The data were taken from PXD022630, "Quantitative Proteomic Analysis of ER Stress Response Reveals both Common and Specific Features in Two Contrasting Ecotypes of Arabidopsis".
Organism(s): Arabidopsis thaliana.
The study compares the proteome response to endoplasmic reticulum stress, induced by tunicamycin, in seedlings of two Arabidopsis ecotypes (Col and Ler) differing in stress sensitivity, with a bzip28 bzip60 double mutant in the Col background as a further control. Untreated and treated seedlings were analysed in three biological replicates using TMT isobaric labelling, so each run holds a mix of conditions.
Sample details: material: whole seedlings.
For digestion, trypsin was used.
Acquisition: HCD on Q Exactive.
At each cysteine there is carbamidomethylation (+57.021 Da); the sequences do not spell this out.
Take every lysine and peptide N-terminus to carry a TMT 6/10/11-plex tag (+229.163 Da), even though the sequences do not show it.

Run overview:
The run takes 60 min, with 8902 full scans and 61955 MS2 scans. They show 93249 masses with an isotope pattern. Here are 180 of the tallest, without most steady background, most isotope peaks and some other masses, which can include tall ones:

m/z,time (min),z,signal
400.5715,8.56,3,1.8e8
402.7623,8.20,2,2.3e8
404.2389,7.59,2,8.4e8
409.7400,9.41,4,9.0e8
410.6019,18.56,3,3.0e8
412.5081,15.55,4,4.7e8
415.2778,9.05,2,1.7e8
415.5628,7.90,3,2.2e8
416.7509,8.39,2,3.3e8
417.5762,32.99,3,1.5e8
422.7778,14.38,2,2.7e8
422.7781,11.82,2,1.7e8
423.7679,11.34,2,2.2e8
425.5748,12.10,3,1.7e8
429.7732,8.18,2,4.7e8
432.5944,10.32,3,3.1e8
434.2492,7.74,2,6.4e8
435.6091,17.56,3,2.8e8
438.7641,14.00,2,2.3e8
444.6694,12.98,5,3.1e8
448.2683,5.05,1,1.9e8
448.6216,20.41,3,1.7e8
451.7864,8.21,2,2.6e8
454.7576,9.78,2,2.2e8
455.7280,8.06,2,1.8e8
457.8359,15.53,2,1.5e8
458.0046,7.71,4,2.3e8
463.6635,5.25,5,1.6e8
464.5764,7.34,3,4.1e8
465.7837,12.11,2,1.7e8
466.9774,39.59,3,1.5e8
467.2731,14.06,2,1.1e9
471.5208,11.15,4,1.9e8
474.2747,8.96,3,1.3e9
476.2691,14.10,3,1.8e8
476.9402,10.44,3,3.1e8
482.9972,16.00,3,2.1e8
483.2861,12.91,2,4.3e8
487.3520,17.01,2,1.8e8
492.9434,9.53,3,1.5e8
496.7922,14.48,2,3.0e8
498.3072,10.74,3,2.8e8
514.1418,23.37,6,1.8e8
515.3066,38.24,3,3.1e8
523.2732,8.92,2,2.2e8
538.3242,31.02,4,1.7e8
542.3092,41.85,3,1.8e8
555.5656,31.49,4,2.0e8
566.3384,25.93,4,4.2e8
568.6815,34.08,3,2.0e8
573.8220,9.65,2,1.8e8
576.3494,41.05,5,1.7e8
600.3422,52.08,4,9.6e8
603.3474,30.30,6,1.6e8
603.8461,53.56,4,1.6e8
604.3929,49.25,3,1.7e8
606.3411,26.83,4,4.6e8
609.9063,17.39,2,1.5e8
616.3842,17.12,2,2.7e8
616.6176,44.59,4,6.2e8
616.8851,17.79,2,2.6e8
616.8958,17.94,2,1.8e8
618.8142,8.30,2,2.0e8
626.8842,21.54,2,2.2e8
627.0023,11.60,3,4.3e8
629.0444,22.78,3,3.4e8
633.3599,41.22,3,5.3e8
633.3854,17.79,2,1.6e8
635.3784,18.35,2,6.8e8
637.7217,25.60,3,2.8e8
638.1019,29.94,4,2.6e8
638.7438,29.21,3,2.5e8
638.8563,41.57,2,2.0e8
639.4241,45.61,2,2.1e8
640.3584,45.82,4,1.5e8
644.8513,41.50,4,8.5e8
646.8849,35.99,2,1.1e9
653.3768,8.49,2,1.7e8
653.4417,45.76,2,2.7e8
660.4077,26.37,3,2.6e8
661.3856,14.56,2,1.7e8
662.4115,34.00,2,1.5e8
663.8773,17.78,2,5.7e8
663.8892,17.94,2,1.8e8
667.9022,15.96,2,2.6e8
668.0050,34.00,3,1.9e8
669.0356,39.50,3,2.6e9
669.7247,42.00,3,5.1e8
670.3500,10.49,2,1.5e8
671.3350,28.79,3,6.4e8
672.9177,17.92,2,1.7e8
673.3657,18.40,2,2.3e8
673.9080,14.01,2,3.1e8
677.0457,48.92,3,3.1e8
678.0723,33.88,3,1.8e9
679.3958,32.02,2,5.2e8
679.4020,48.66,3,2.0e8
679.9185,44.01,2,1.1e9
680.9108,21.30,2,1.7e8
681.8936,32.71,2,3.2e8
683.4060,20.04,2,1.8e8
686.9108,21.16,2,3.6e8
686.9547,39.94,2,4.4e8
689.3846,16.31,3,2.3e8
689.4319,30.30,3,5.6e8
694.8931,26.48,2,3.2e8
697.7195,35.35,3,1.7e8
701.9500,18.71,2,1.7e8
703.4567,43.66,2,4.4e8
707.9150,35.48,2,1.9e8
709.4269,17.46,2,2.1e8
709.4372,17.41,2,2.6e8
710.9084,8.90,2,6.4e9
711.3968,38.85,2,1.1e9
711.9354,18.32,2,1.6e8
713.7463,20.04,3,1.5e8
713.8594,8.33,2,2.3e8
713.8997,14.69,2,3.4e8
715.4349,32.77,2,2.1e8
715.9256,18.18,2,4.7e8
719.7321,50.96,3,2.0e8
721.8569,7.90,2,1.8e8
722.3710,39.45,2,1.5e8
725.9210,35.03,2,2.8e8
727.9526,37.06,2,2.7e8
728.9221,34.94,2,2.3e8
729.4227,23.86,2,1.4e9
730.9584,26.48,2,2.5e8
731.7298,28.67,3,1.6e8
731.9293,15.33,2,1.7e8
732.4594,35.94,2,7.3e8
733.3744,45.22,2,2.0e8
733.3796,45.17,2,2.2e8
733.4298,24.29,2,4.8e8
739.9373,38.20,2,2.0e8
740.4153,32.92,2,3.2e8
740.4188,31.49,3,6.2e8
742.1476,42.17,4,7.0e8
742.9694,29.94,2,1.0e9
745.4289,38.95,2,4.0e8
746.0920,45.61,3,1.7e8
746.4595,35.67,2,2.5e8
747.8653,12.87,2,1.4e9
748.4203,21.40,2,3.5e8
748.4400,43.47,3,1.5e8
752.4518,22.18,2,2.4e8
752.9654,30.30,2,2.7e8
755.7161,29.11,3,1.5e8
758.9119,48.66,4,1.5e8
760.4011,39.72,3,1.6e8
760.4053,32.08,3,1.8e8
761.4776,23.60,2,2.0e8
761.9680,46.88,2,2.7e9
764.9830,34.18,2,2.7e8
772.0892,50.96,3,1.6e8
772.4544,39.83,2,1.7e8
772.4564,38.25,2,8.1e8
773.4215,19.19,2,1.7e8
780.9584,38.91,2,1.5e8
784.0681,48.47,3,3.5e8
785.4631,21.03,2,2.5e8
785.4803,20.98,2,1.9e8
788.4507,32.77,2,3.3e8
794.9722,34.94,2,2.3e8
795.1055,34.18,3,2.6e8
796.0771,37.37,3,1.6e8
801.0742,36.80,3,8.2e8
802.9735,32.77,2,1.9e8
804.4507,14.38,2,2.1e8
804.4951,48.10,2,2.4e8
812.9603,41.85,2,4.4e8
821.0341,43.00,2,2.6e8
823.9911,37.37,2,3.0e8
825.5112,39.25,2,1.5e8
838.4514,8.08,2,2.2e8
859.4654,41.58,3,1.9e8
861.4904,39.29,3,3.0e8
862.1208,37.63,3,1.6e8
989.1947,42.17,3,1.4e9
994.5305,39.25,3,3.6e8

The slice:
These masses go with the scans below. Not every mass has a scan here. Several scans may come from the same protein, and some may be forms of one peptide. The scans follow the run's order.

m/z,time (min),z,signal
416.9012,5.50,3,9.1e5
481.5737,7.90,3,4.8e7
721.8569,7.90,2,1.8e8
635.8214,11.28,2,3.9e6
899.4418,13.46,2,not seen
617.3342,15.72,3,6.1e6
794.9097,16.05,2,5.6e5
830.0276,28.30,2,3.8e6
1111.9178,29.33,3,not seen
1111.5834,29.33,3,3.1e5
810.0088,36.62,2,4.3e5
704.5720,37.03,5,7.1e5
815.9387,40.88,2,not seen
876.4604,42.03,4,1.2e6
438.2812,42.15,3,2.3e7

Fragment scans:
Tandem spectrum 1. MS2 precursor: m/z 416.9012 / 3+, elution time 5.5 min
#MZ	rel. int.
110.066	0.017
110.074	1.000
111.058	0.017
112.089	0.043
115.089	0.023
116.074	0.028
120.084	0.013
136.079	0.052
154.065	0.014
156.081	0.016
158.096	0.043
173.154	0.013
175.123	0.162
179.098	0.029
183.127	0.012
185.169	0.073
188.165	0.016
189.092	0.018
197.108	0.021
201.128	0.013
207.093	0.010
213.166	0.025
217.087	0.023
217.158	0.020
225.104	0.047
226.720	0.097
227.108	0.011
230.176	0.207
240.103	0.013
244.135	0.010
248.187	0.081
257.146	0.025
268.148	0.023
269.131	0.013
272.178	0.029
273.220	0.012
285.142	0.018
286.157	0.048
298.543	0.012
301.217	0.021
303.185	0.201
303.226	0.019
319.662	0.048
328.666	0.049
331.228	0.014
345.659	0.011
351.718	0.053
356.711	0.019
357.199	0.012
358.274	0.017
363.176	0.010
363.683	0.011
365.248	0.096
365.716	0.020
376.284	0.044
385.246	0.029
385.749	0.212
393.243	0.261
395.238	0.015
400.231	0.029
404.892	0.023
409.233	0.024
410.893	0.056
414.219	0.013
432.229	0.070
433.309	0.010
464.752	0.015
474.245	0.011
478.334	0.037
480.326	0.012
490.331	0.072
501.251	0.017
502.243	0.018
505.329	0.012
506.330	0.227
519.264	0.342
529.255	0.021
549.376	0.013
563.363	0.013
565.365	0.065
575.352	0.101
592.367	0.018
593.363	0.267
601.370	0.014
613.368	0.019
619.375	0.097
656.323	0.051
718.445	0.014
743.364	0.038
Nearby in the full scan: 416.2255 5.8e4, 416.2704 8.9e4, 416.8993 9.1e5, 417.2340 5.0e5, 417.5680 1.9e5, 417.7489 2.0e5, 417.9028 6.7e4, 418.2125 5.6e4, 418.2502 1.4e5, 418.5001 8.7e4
Fragment assignments:
175.12  y1
303.19  y2
432.23  y3
519.26  y4
656.32  y5
328.67  y5++
743.36  y6
393.24  b1
506.33  b2
593.36  b3
365.72  b4++
409.23  b5++
158.10  y1-NH3
286.16  y2-NH3
414.22  y3-H2O
501.25  y4-H2O
502.24  y4-NH3
319.66  y5-H2O++
363.18  y6-H2O++
575.35  b3-H2O
356.71  b4-H2O++
400.23  b5-H2O++
464.75  b6-H2O++
365.25  a1
478.33  a2
565.37  a3
410.89  prec-H2O+++
189.09  int SE-CO
197.11  int SH-CO
201.13  int LS
207.09  int SH-H2O
217.09  int SE
225.10  int SH
110.07  imm(H)
112.09  imm(R-NH3)
136.08  imm(Y)
230.18  cleaved tag
Possible identities:
1. YLSHSEQR [90%]

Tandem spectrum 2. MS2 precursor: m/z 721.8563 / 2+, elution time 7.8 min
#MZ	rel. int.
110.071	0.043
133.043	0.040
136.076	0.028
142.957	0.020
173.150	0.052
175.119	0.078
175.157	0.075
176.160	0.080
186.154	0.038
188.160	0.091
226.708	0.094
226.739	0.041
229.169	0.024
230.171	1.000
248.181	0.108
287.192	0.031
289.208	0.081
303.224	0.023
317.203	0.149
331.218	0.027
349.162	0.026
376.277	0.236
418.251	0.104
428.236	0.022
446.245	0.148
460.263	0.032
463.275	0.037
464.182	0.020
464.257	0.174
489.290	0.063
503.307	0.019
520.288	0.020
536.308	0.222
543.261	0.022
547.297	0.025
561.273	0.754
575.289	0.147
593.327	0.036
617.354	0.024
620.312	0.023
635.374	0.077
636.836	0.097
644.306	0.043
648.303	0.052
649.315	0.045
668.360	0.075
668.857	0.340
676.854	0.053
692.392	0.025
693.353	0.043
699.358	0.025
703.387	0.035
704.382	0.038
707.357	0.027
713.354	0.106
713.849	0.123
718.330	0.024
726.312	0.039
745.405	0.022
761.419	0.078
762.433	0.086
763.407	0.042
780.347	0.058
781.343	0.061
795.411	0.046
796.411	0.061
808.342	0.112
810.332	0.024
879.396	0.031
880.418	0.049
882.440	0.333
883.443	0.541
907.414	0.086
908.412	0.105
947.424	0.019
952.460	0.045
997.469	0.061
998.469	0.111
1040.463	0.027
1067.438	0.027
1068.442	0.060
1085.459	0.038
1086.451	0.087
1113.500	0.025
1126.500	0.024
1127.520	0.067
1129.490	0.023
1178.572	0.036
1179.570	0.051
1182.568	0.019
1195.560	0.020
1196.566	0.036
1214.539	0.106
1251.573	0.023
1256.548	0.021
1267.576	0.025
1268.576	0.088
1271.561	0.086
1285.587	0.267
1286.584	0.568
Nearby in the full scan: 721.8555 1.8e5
Fragment assignments:
376.28  y1
536.31  y2
635.37  y3
795.41  y4
882.44  y5
997.47  y6
1126.50  y7
317.20  b1
446.25  b2
561.27  b3
648.30  b4
808.34  b5
907.41  b6
1067.44  b7
428.24  b2-H2O
543.26  b3-H2O
289.21  a1
418.25  a2
620.31  a4
780.35  a5
713.35  prec-NH3++
133.04  imm(C(cam))
230.17  cleaved tag
713.85  prec-NH3++ isotope
Possible identities:
1. SEDSCVCK [90%]

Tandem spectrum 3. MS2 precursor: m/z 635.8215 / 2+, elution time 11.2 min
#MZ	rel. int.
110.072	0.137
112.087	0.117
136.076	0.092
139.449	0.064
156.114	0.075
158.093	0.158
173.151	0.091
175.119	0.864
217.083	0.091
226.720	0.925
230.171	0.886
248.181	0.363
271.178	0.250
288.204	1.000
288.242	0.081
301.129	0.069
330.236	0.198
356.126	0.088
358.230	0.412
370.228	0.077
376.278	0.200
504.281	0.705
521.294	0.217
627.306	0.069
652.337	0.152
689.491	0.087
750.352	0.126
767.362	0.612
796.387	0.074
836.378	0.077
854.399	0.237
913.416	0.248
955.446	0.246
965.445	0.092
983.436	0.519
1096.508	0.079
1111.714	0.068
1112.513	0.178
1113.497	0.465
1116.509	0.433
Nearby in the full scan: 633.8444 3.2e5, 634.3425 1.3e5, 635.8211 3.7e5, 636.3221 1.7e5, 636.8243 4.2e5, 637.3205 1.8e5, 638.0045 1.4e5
Fragment assignments:
175.12  y1
288.20  y2
504.28  y4
750.35  y6
913.42  y7
358.23  b1
521.29  b2
652.34  b3
767.36  b4
854.40  b5
983.44  b6
1096.51  b7
158.09  y1-NH3
271.18  y2-NH3
836.38  b5-H2O
330.24  a1
955.45  a6
627.31  prec-NH3++
217.08  int SE
112.09  imm(R-NH3)
136.08  imm(Y)
230.17  cleaved tag
Possible identities:
1. QYMDSEIR [99%]

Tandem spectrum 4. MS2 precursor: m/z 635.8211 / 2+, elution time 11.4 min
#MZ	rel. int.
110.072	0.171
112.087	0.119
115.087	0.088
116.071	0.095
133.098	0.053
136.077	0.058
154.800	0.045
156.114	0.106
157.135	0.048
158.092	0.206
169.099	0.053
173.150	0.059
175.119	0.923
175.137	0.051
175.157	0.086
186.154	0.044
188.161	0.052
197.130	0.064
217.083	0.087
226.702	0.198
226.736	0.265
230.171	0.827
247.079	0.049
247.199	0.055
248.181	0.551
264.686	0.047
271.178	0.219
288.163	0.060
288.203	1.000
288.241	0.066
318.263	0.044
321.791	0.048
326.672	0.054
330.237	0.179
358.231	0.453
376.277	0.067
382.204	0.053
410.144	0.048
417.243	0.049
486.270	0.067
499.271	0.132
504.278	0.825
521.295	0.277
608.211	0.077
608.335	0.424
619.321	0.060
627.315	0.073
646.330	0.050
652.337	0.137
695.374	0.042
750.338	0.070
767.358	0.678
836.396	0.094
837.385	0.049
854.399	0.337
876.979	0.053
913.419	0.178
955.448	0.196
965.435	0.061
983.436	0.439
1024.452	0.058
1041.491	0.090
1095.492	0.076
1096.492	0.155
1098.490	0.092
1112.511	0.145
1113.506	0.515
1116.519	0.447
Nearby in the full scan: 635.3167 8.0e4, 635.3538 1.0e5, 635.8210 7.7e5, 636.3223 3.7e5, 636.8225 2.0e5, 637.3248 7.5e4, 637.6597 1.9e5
Same precursor as scan 3 and at about the same time. Recurring here: that scan's b5, b6, b7, y1, y2, y4, y6 and y7.
Fragment assignments:
175.12  y1
288.20  y2
417.24  y3
504.28  y4
619.32  y5
750.34  y6
913.42  y7
358.23  b1
521.30  b2
652.34  b3
767.36  b4
854.40  b5
983.44  b6
1096.49  b7
158.09  y1-NH3
271.18  y2-NH3
486.27  y4-H2O
836.40  b5-H2O
837.39  b5-NH3
965.44  b6-H2O
330.24  a1
955.45  a6
627.32  prec-NH3++
217.08  int SE
247.08  int MD
410.14  int YMD
112.09  imm(R-NH3)
136.08  imm(Y)
230.17  cleaved tag
Possible identities:
1. QYMDSEIR [90%]

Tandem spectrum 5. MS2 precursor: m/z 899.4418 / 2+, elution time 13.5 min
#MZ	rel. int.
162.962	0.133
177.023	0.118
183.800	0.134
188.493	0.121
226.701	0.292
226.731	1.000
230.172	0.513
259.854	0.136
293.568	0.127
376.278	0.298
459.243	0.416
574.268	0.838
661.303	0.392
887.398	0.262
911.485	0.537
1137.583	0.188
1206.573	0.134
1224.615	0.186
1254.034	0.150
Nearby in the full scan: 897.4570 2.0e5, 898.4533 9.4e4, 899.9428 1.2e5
Fragment assignments:
376.28  y1
911.49  y6
1137.58  y8
1224.62  y9
459.24  b2
574.27  b3
661.30  b4
887.40  b6
230.17  cleaved tag
Possible identities:
1. NDDSPEPSGYMK [90%]

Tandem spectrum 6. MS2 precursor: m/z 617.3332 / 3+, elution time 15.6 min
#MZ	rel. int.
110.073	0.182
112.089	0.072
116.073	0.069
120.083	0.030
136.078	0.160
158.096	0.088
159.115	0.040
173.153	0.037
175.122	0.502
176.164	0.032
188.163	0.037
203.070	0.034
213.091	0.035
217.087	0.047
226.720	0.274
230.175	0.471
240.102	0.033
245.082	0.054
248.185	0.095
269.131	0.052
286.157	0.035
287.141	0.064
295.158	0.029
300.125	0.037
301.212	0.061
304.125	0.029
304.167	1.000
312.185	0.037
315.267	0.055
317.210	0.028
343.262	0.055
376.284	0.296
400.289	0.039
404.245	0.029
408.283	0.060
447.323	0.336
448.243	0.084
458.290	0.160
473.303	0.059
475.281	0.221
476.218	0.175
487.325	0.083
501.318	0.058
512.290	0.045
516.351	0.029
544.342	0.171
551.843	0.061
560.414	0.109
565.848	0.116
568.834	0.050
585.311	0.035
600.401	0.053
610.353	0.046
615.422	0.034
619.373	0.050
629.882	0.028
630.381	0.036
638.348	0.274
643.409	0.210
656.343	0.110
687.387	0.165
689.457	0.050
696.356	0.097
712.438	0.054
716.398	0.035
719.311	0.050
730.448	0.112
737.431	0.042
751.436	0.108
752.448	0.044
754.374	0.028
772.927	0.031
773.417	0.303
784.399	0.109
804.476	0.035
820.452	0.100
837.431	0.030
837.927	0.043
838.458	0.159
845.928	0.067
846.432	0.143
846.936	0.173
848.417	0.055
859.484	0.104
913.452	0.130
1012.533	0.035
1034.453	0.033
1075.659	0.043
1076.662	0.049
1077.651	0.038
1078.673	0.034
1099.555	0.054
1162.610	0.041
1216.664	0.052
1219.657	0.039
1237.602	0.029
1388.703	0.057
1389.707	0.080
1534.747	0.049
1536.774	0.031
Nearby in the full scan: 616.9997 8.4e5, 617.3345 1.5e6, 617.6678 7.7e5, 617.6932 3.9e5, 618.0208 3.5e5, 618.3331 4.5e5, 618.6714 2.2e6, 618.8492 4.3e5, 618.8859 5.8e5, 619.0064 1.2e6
Fragment assignments:
175.12  y1
312.19  y2
585.31  y4
656.34  y5
784.40  y6
913.45  y7
1012.53  y8
1099.56  y9
317.21  b1
404.25  b2
475.28  b3
638.35  b4
751.44  b5
838.46  b6
158.10  y1-NH3
295.16  y2-NH3
820.45  b6-H2O
610.35  a4
110.07  imm(H)
112.09  imm(R-NH3)
136.08  imm(Y)
230.18  cleaved tag
752.45  b5 isotope
Possible identities:
1. SSAYLSVEQACIHR [99%]

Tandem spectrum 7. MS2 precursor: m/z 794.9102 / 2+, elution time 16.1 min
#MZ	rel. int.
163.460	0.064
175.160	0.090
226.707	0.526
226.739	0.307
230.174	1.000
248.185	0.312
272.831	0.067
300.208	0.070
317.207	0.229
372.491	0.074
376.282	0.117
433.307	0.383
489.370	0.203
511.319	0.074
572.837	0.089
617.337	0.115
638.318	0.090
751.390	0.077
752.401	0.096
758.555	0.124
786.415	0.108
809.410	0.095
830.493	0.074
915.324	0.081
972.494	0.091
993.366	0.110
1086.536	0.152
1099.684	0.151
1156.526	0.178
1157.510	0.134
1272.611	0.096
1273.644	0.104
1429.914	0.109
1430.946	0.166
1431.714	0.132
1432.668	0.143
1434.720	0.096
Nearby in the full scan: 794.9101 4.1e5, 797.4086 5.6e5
Fragment assignments:
376.28  y1
433.31  y2
809.41  y5
972.49  y6
1086.54  y7
1272.61  y8
317.21  b1
617.34  b3
1156.53  b7
786.42  prec-NH3++
230.17  cleaved tag
Possible identities:
1. SWNYTCDGK [99%]

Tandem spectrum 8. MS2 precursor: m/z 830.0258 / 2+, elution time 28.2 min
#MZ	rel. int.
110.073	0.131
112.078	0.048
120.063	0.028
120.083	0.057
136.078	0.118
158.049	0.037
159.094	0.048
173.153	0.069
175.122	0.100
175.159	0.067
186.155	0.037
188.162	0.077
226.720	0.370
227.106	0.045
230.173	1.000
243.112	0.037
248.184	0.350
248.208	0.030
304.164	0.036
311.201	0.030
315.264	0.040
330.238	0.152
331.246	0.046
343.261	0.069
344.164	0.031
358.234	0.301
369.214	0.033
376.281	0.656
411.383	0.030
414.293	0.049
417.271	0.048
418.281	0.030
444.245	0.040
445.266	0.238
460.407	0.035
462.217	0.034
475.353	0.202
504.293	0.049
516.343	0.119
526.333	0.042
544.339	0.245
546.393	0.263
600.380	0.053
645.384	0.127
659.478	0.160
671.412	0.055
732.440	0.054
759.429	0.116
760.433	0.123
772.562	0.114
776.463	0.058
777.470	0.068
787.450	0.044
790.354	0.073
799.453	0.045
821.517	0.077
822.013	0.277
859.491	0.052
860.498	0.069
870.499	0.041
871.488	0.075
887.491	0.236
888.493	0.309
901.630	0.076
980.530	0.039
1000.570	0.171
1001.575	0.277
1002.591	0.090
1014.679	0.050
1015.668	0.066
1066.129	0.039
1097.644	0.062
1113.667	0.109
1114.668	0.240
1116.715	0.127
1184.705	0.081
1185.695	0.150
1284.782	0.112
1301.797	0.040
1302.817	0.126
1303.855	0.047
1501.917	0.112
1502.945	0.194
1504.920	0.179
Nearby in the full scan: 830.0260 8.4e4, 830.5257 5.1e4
Fragment assignments:
376.28  y1
475.35  y2
546.39  y3
659.48  y4
772.56  y5
1014.68  y7
1301.80  y10
358.23  b1
445.27  b2
544.34  b3
645.38  b4
759.43  b5
887.49  b6
1000.57  b7
1113.67  b8
1184.71  b9
1284.78  y10-NH3
526.33  b3-H2O
330.24  a1
417.27  a2
516.34  a3
859.49  a6
821.52  prec-NH3++
344.16  int TNQ
230.17  cleaved tag
331.25  a1 isotope
Possible identities:
1. QSVTNQLLAVK [99%]

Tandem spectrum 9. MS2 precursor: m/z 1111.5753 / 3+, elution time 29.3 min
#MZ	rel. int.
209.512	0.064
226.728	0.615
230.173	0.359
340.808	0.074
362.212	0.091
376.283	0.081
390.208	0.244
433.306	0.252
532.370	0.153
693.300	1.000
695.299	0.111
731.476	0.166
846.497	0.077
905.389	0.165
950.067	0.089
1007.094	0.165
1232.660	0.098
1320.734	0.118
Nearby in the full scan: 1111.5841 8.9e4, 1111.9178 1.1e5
Fragment assignments:
376.28  y1
433.31  y2
532.37  y3
731.48  y5
846.50  y6
1232.66  y9
950.07  y13++
1007.09  y14++
390.21  b1
693.30  b4
905.39  b6
362.21  a1
230.17  cleaved tag
Possible identities:
1. CMGDPDADLDNPVLKEEQDAQVGK as its M+1 isotope [60%]
2. CMGDPDADLDN(deam)PVLKEEQDAQVGK [25%]

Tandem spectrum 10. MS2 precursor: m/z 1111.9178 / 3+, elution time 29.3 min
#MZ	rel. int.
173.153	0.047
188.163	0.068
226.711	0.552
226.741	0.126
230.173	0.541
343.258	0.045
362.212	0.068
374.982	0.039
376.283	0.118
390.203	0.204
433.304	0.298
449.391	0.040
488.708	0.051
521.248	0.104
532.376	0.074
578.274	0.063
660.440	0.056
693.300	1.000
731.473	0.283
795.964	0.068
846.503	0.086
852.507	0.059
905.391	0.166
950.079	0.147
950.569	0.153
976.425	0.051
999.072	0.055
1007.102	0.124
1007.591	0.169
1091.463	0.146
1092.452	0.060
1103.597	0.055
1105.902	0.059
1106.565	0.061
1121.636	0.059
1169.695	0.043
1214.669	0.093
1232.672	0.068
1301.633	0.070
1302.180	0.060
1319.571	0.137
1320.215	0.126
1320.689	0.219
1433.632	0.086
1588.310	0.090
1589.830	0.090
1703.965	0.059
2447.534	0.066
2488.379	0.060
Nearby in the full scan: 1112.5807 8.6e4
Fragment assignments:
376.28  y1
433.30  y2
532.38  y3
660.44  y4
731.47  y5
846.50  y6
1103.60  y8
1232.67  y9
950.08  y13++
1007.10  y14++
1320.22  y20++
390.20  b1
521.25  b2
578.27  b3
693.30  b4
905.39  b6
976.43  b7
1091.46  b8
1319.57  b10
1433.63  b11
1214.67  y9-H2O
1169.70  y17-H2O++
1106.57  b16-NH3++
362.21  a1
230.17  cleaved tag
950.57  y13++ isotope
1007.59  y14++ isotope
1092.45  b8 isotope
Possible identities:
1. CMGDPDADLDNPVLKEEQDAQVGK as its M+2 isotope [70%]
2. CMGDPDADLDN(deam)PVLKEEQDAQVGK as its M+1 isotope [20%]
3. CMGDPDADLDNPVLKEEQ(deam)DAQVGK as its M+1 isotope [10%]

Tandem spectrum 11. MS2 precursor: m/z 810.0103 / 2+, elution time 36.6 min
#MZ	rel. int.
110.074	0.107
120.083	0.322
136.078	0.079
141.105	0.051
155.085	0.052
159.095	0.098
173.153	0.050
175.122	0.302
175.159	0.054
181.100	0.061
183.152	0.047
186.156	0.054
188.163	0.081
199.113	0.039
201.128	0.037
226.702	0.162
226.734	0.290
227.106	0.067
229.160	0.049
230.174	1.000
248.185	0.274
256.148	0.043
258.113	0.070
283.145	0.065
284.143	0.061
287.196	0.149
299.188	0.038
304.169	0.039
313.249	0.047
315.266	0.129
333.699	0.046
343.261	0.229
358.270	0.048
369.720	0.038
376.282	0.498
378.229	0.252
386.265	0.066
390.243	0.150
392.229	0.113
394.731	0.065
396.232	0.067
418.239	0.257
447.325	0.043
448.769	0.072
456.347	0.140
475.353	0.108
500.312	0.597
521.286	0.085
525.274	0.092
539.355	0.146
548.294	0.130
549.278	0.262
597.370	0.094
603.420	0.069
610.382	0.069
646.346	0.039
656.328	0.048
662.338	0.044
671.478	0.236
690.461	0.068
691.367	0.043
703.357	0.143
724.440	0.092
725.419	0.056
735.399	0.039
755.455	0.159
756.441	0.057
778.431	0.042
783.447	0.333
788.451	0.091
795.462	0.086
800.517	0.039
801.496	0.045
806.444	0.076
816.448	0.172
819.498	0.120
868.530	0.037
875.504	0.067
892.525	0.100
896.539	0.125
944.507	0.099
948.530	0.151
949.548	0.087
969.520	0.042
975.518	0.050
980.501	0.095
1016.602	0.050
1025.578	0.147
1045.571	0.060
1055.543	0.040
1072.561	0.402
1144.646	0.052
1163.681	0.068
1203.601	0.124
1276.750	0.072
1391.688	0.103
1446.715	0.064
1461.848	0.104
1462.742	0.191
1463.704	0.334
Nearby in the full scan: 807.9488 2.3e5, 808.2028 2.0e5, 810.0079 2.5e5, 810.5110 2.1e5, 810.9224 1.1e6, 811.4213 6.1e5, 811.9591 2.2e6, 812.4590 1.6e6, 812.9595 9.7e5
Fragment assignments:
376.28  y1
475.35  y2
671.48  y4
800.52  y5
1016.60  y7
1163.68  y8
1276.75  y9
343.26  b1
456.35  b2
603.42  b3
690.46  b4
819.50  b5
948.53  b6
1144.65  b8
358.27  y1-H2O
315.27  a1
801.50  prec-NH3++
120.08  imm(F)
230.17  cleaved tag
949.55  b6 isotope
Possible identities:
1. ILFSEEPVVK [99%]

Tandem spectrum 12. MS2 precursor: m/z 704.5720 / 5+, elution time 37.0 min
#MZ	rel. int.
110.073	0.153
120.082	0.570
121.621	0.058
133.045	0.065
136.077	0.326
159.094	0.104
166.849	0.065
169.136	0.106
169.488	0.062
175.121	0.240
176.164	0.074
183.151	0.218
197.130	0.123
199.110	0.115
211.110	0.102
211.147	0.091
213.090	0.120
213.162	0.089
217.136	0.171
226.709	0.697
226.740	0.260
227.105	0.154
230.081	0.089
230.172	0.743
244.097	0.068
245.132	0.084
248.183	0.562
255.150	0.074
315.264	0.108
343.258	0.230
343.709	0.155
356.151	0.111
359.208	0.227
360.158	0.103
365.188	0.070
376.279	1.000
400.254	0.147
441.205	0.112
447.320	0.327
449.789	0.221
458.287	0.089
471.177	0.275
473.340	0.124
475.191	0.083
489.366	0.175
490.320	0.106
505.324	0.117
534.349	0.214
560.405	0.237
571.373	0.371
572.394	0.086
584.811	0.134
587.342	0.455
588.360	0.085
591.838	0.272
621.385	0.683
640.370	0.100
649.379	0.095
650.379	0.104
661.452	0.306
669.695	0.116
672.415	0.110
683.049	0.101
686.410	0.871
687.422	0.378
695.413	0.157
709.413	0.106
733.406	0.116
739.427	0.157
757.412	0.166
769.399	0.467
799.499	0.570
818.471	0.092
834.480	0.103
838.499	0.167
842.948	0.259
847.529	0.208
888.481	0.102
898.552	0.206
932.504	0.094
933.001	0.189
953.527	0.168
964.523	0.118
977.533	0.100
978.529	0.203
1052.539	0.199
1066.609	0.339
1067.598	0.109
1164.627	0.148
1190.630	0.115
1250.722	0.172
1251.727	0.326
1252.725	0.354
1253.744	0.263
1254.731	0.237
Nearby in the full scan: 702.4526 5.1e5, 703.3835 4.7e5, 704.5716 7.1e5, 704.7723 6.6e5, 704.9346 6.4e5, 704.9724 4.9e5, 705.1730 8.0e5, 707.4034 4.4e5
Fragment assignments:
376.28  y1
447.32  y2
534.35  y3
621.39  y4
964.52  y7
1190.63  y9
587.34  b5
686.41  b6
799.50  b7
898.55  b8
1066.61  b10-H2O
356.15  int PEE
441.21  int VDEP
471.18  int PEED
230.17  cleaved tag
687.42  b6 isotope
1067.60  b10-H2O isotope
Possible identities:
1. AGASAVLVADNVDEPLITM(ox)DTPEEDVSSAK [90%]

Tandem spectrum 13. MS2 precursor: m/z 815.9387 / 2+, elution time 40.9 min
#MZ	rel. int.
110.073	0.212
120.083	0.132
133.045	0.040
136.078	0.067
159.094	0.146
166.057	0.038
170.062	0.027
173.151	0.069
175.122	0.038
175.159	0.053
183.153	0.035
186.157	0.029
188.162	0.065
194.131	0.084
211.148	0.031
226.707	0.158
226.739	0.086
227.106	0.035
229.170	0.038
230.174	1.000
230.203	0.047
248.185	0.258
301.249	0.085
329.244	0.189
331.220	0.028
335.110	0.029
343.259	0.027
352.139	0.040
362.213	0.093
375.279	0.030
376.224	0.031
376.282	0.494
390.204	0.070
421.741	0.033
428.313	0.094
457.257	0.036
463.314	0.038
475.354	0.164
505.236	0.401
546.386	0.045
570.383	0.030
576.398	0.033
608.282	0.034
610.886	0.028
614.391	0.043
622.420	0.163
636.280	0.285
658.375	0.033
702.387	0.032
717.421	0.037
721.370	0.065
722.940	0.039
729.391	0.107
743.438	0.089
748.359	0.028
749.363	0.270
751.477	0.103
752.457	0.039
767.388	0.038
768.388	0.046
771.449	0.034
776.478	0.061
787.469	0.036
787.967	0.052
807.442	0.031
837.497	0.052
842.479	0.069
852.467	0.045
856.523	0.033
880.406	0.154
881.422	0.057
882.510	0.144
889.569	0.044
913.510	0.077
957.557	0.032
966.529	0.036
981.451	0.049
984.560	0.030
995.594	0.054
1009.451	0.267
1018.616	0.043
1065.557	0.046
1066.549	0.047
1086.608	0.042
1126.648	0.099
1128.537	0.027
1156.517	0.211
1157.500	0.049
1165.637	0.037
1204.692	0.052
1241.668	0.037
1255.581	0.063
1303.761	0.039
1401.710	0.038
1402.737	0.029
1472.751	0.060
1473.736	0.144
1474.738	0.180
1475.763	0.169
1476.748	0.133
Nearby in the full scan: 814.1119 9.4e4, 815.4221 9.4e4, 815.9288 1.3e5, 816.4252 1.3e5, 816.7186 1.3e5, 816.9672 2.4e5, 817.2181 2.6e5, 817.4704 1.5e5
Fragment assignments:
376.28  y1
475.35  y2
622.42  y3
751.48  y4
882.51  y5
995.59  y6
1126.65  y7
1241.67  y8
390.20  b1
505.24  b2
636.28  b3
749.36  b4
880.41  b5
1009.45  b6
1156.52  b7
1255.58  b8
362.21  a1
608.28  a3
721.37  a4
981.45  a6
1128.54  a7
120.08  imm(F)
133.05  imm(C(cam))
230.17  cleaved tag
881.42  b5 isotope
Possible identities:
1. CDMLMEFVK [99%]

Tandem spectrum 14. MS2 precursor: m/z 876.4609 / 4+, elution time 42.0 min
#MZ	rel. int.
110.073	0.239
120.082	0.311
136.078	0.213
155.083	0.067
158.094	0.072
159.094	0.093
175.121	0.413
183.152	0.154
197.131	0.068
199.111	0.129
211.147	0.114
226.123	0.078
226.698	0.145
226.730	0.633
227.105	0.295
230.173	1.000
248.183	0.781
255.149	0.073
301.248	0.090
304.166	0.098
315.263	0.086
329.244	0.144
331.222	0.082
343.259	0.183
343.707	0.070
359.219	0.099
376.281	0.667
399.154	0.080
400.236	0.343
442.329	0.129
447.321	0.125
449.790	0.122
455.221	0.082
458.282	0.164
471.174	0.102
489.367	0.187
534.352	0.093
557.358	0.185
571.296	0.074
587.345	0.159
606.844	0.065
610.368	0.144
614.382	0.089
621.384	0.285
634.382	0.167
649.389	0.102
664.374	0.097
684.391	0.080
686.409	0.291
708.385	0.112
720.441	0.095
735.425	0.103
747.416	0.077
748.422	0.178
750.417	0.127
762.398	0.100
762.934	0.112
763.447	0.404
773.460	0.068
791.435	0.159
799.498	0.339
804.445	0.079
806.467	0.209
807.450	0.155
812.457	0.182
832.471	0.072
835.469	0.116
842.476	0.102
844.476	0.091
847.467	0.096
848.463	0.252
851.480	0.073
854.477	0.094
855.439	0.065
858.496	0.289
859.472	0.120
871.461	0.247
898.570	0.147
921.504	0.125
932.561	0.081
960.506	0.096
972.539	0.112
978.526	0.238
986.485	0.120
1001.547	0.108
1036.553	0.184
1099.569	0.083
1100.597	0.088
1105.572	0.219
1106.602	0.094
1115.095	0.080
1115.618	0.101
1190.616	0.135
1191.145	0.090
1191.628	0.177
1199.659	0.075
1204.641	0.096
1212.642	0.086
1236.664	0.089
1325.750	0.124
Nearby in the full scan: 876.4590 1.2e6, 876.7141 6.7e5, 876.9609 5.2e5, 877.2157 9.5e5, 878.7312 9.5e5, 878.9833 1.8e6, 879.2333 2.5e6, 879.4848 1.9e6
Against scan 12, this peptide measures about 16.01 Da lighter. Recurring here: scan 12's b6, b7, b8, y1, y2, y3, y4 and y9.
Fragment assignments:
376.28  y1
447.32  y2
534.35  y3
621.38  y4
720.44  y5
835.47  y6
1190.62  y9
587.35  b5
686.41  b6
799.50  b7
898.57  b8
230.17  cleaved tag
1191.63  y9 isotope
Possible identities:
1. AGASAVLVADNVDEPLITMDTPEEDVSSAK [90%]

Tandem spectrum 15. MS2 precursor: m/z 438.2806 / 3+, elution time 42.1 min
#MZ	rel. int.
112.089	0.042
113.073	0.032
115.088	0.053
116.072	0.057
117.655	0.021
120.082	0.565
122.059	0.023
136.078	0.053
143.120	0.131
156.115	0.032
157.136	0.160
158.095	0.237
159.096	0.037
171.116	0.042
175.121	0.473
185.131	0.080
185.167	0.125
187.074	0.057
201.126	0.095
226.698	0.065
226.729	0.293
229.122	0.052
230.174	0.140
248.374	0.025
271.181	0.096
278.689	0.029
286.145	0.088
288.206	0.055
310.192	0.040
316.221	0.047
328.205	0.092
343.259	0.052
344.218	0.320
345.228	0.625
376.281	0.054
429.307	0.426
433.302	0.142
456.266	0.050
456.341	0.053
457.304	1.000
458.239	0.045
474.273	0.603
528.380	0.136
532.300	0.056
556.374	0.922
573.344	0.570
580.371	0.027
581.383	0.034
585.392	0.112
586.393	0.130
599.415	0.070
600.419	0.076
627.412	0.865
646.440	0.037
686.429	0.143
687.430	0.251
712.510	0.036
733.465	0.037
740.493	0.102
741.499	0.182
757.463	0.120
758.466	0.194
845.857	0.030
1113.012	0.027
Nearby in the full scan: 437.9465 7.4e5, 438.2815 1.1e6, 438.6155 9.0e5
Fragment assignments:
175.12  y1
288.21  y2
345.23  y3
474.27  y4
573.34  y5
686.43  y6
757.46  y7
344.22  b2
457.30  b3
556.37  b4
627.41  b5
740.49  b6
158.10  y1-NH3
271.18  y2-NH3
328.21  y3-NH3
456.27  y4-H2O
316.22  a2
429.31  a3
528.38  a4
599.42  a5
712.51  a6
143.12  int GL-CO
157.14  int AL-CO
171.12  int GL
185.13  int AL
187.07  int EG
201.13  int VE-CO
229.12  int VE
286.15  int VEG
112.09  imm(R-NH3)
230.17  cleaved tag
159.10  y1-NH3 isotope
Possible identities:
1. GGLVALVEGLR [99%]

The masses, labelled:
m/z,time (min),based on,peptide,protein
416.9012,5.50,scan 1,YLSHSEQR,CYN
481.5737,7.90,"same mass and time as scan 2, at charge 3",SEDSCVCK,AT4G23670 protein (Q9SUR0)
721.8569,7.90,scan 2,SEDSCVCK,AT4G23670 protein (Q9SUR0)
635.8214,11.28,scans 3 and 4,QYMDSEIR,VSR3 (or a close relative)
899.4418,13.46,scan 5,NDDSPEPSGYMK,a variant or close relative of AT4G23670 protein (Q9SUR0)
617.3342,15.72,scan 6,SSAYLSVEQACIHR,RPS1
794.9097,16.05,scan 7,SWNYTCDGK,a variant or close relative of AT4G23670 protein (Q9SUR0)
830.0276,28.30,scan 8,QSVTNQLLAVK,CYN
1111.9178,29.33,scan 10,CMGDPDADLDNPVLKEEQDAQVGK as its M+2 isotope (uncertain),VSR3 (or a close relative)
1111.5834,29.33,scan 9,CMGDPDADLDNPVLKEEQDAQVGK as its M+1 isotope (uncertain),VSR3 (or a close relative)
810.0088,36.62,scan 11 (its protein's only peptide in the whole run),ILFSEEPVVK,hypothetical protein (A0A7G2FB81) (rests on one peptide)
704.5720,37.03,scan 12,AGASAVLVADNVDEPLITM(ox)DTPEEDVSSAK,VSR3 (or a close relative)
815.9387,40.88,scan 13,CDMLMEFVK,VSR3 (or a close relative)
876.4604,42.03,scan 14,AGASAVLVADNVDEPLITMDTPEEDVSSAK,VSR3 (or a close relative)
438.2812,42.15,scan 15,GGLVALVEGLR,RPS1

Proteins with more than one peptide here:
- Scans 1 and 8: 2 peptides of Cyanate hydratase (CYN, O22683). These scans cover residues 7-17 and 145-152 of its 168 residues.
- Scans 2, 5 and 7: 3 peptides of AT4G23670 protein (At4g23670, Q9SUR0) or of its close relatives.
- Scans 3, 4, 9, 10, 12, 13 and 14: 4 peptides of Vacuolar-sorting receptor 3 (VSR3, O80977). These scans cover residues 115-144, 207-215, 342-365 and 597-604 of its 628 residues. Each could also come from a close relative.
- Scans 6 and 15: 2 peptides of Small ribosomal subunit protein bS1c (RPS1, Q93VC7). These scans cover residues 122-135 and 200-210 of its 416 residues.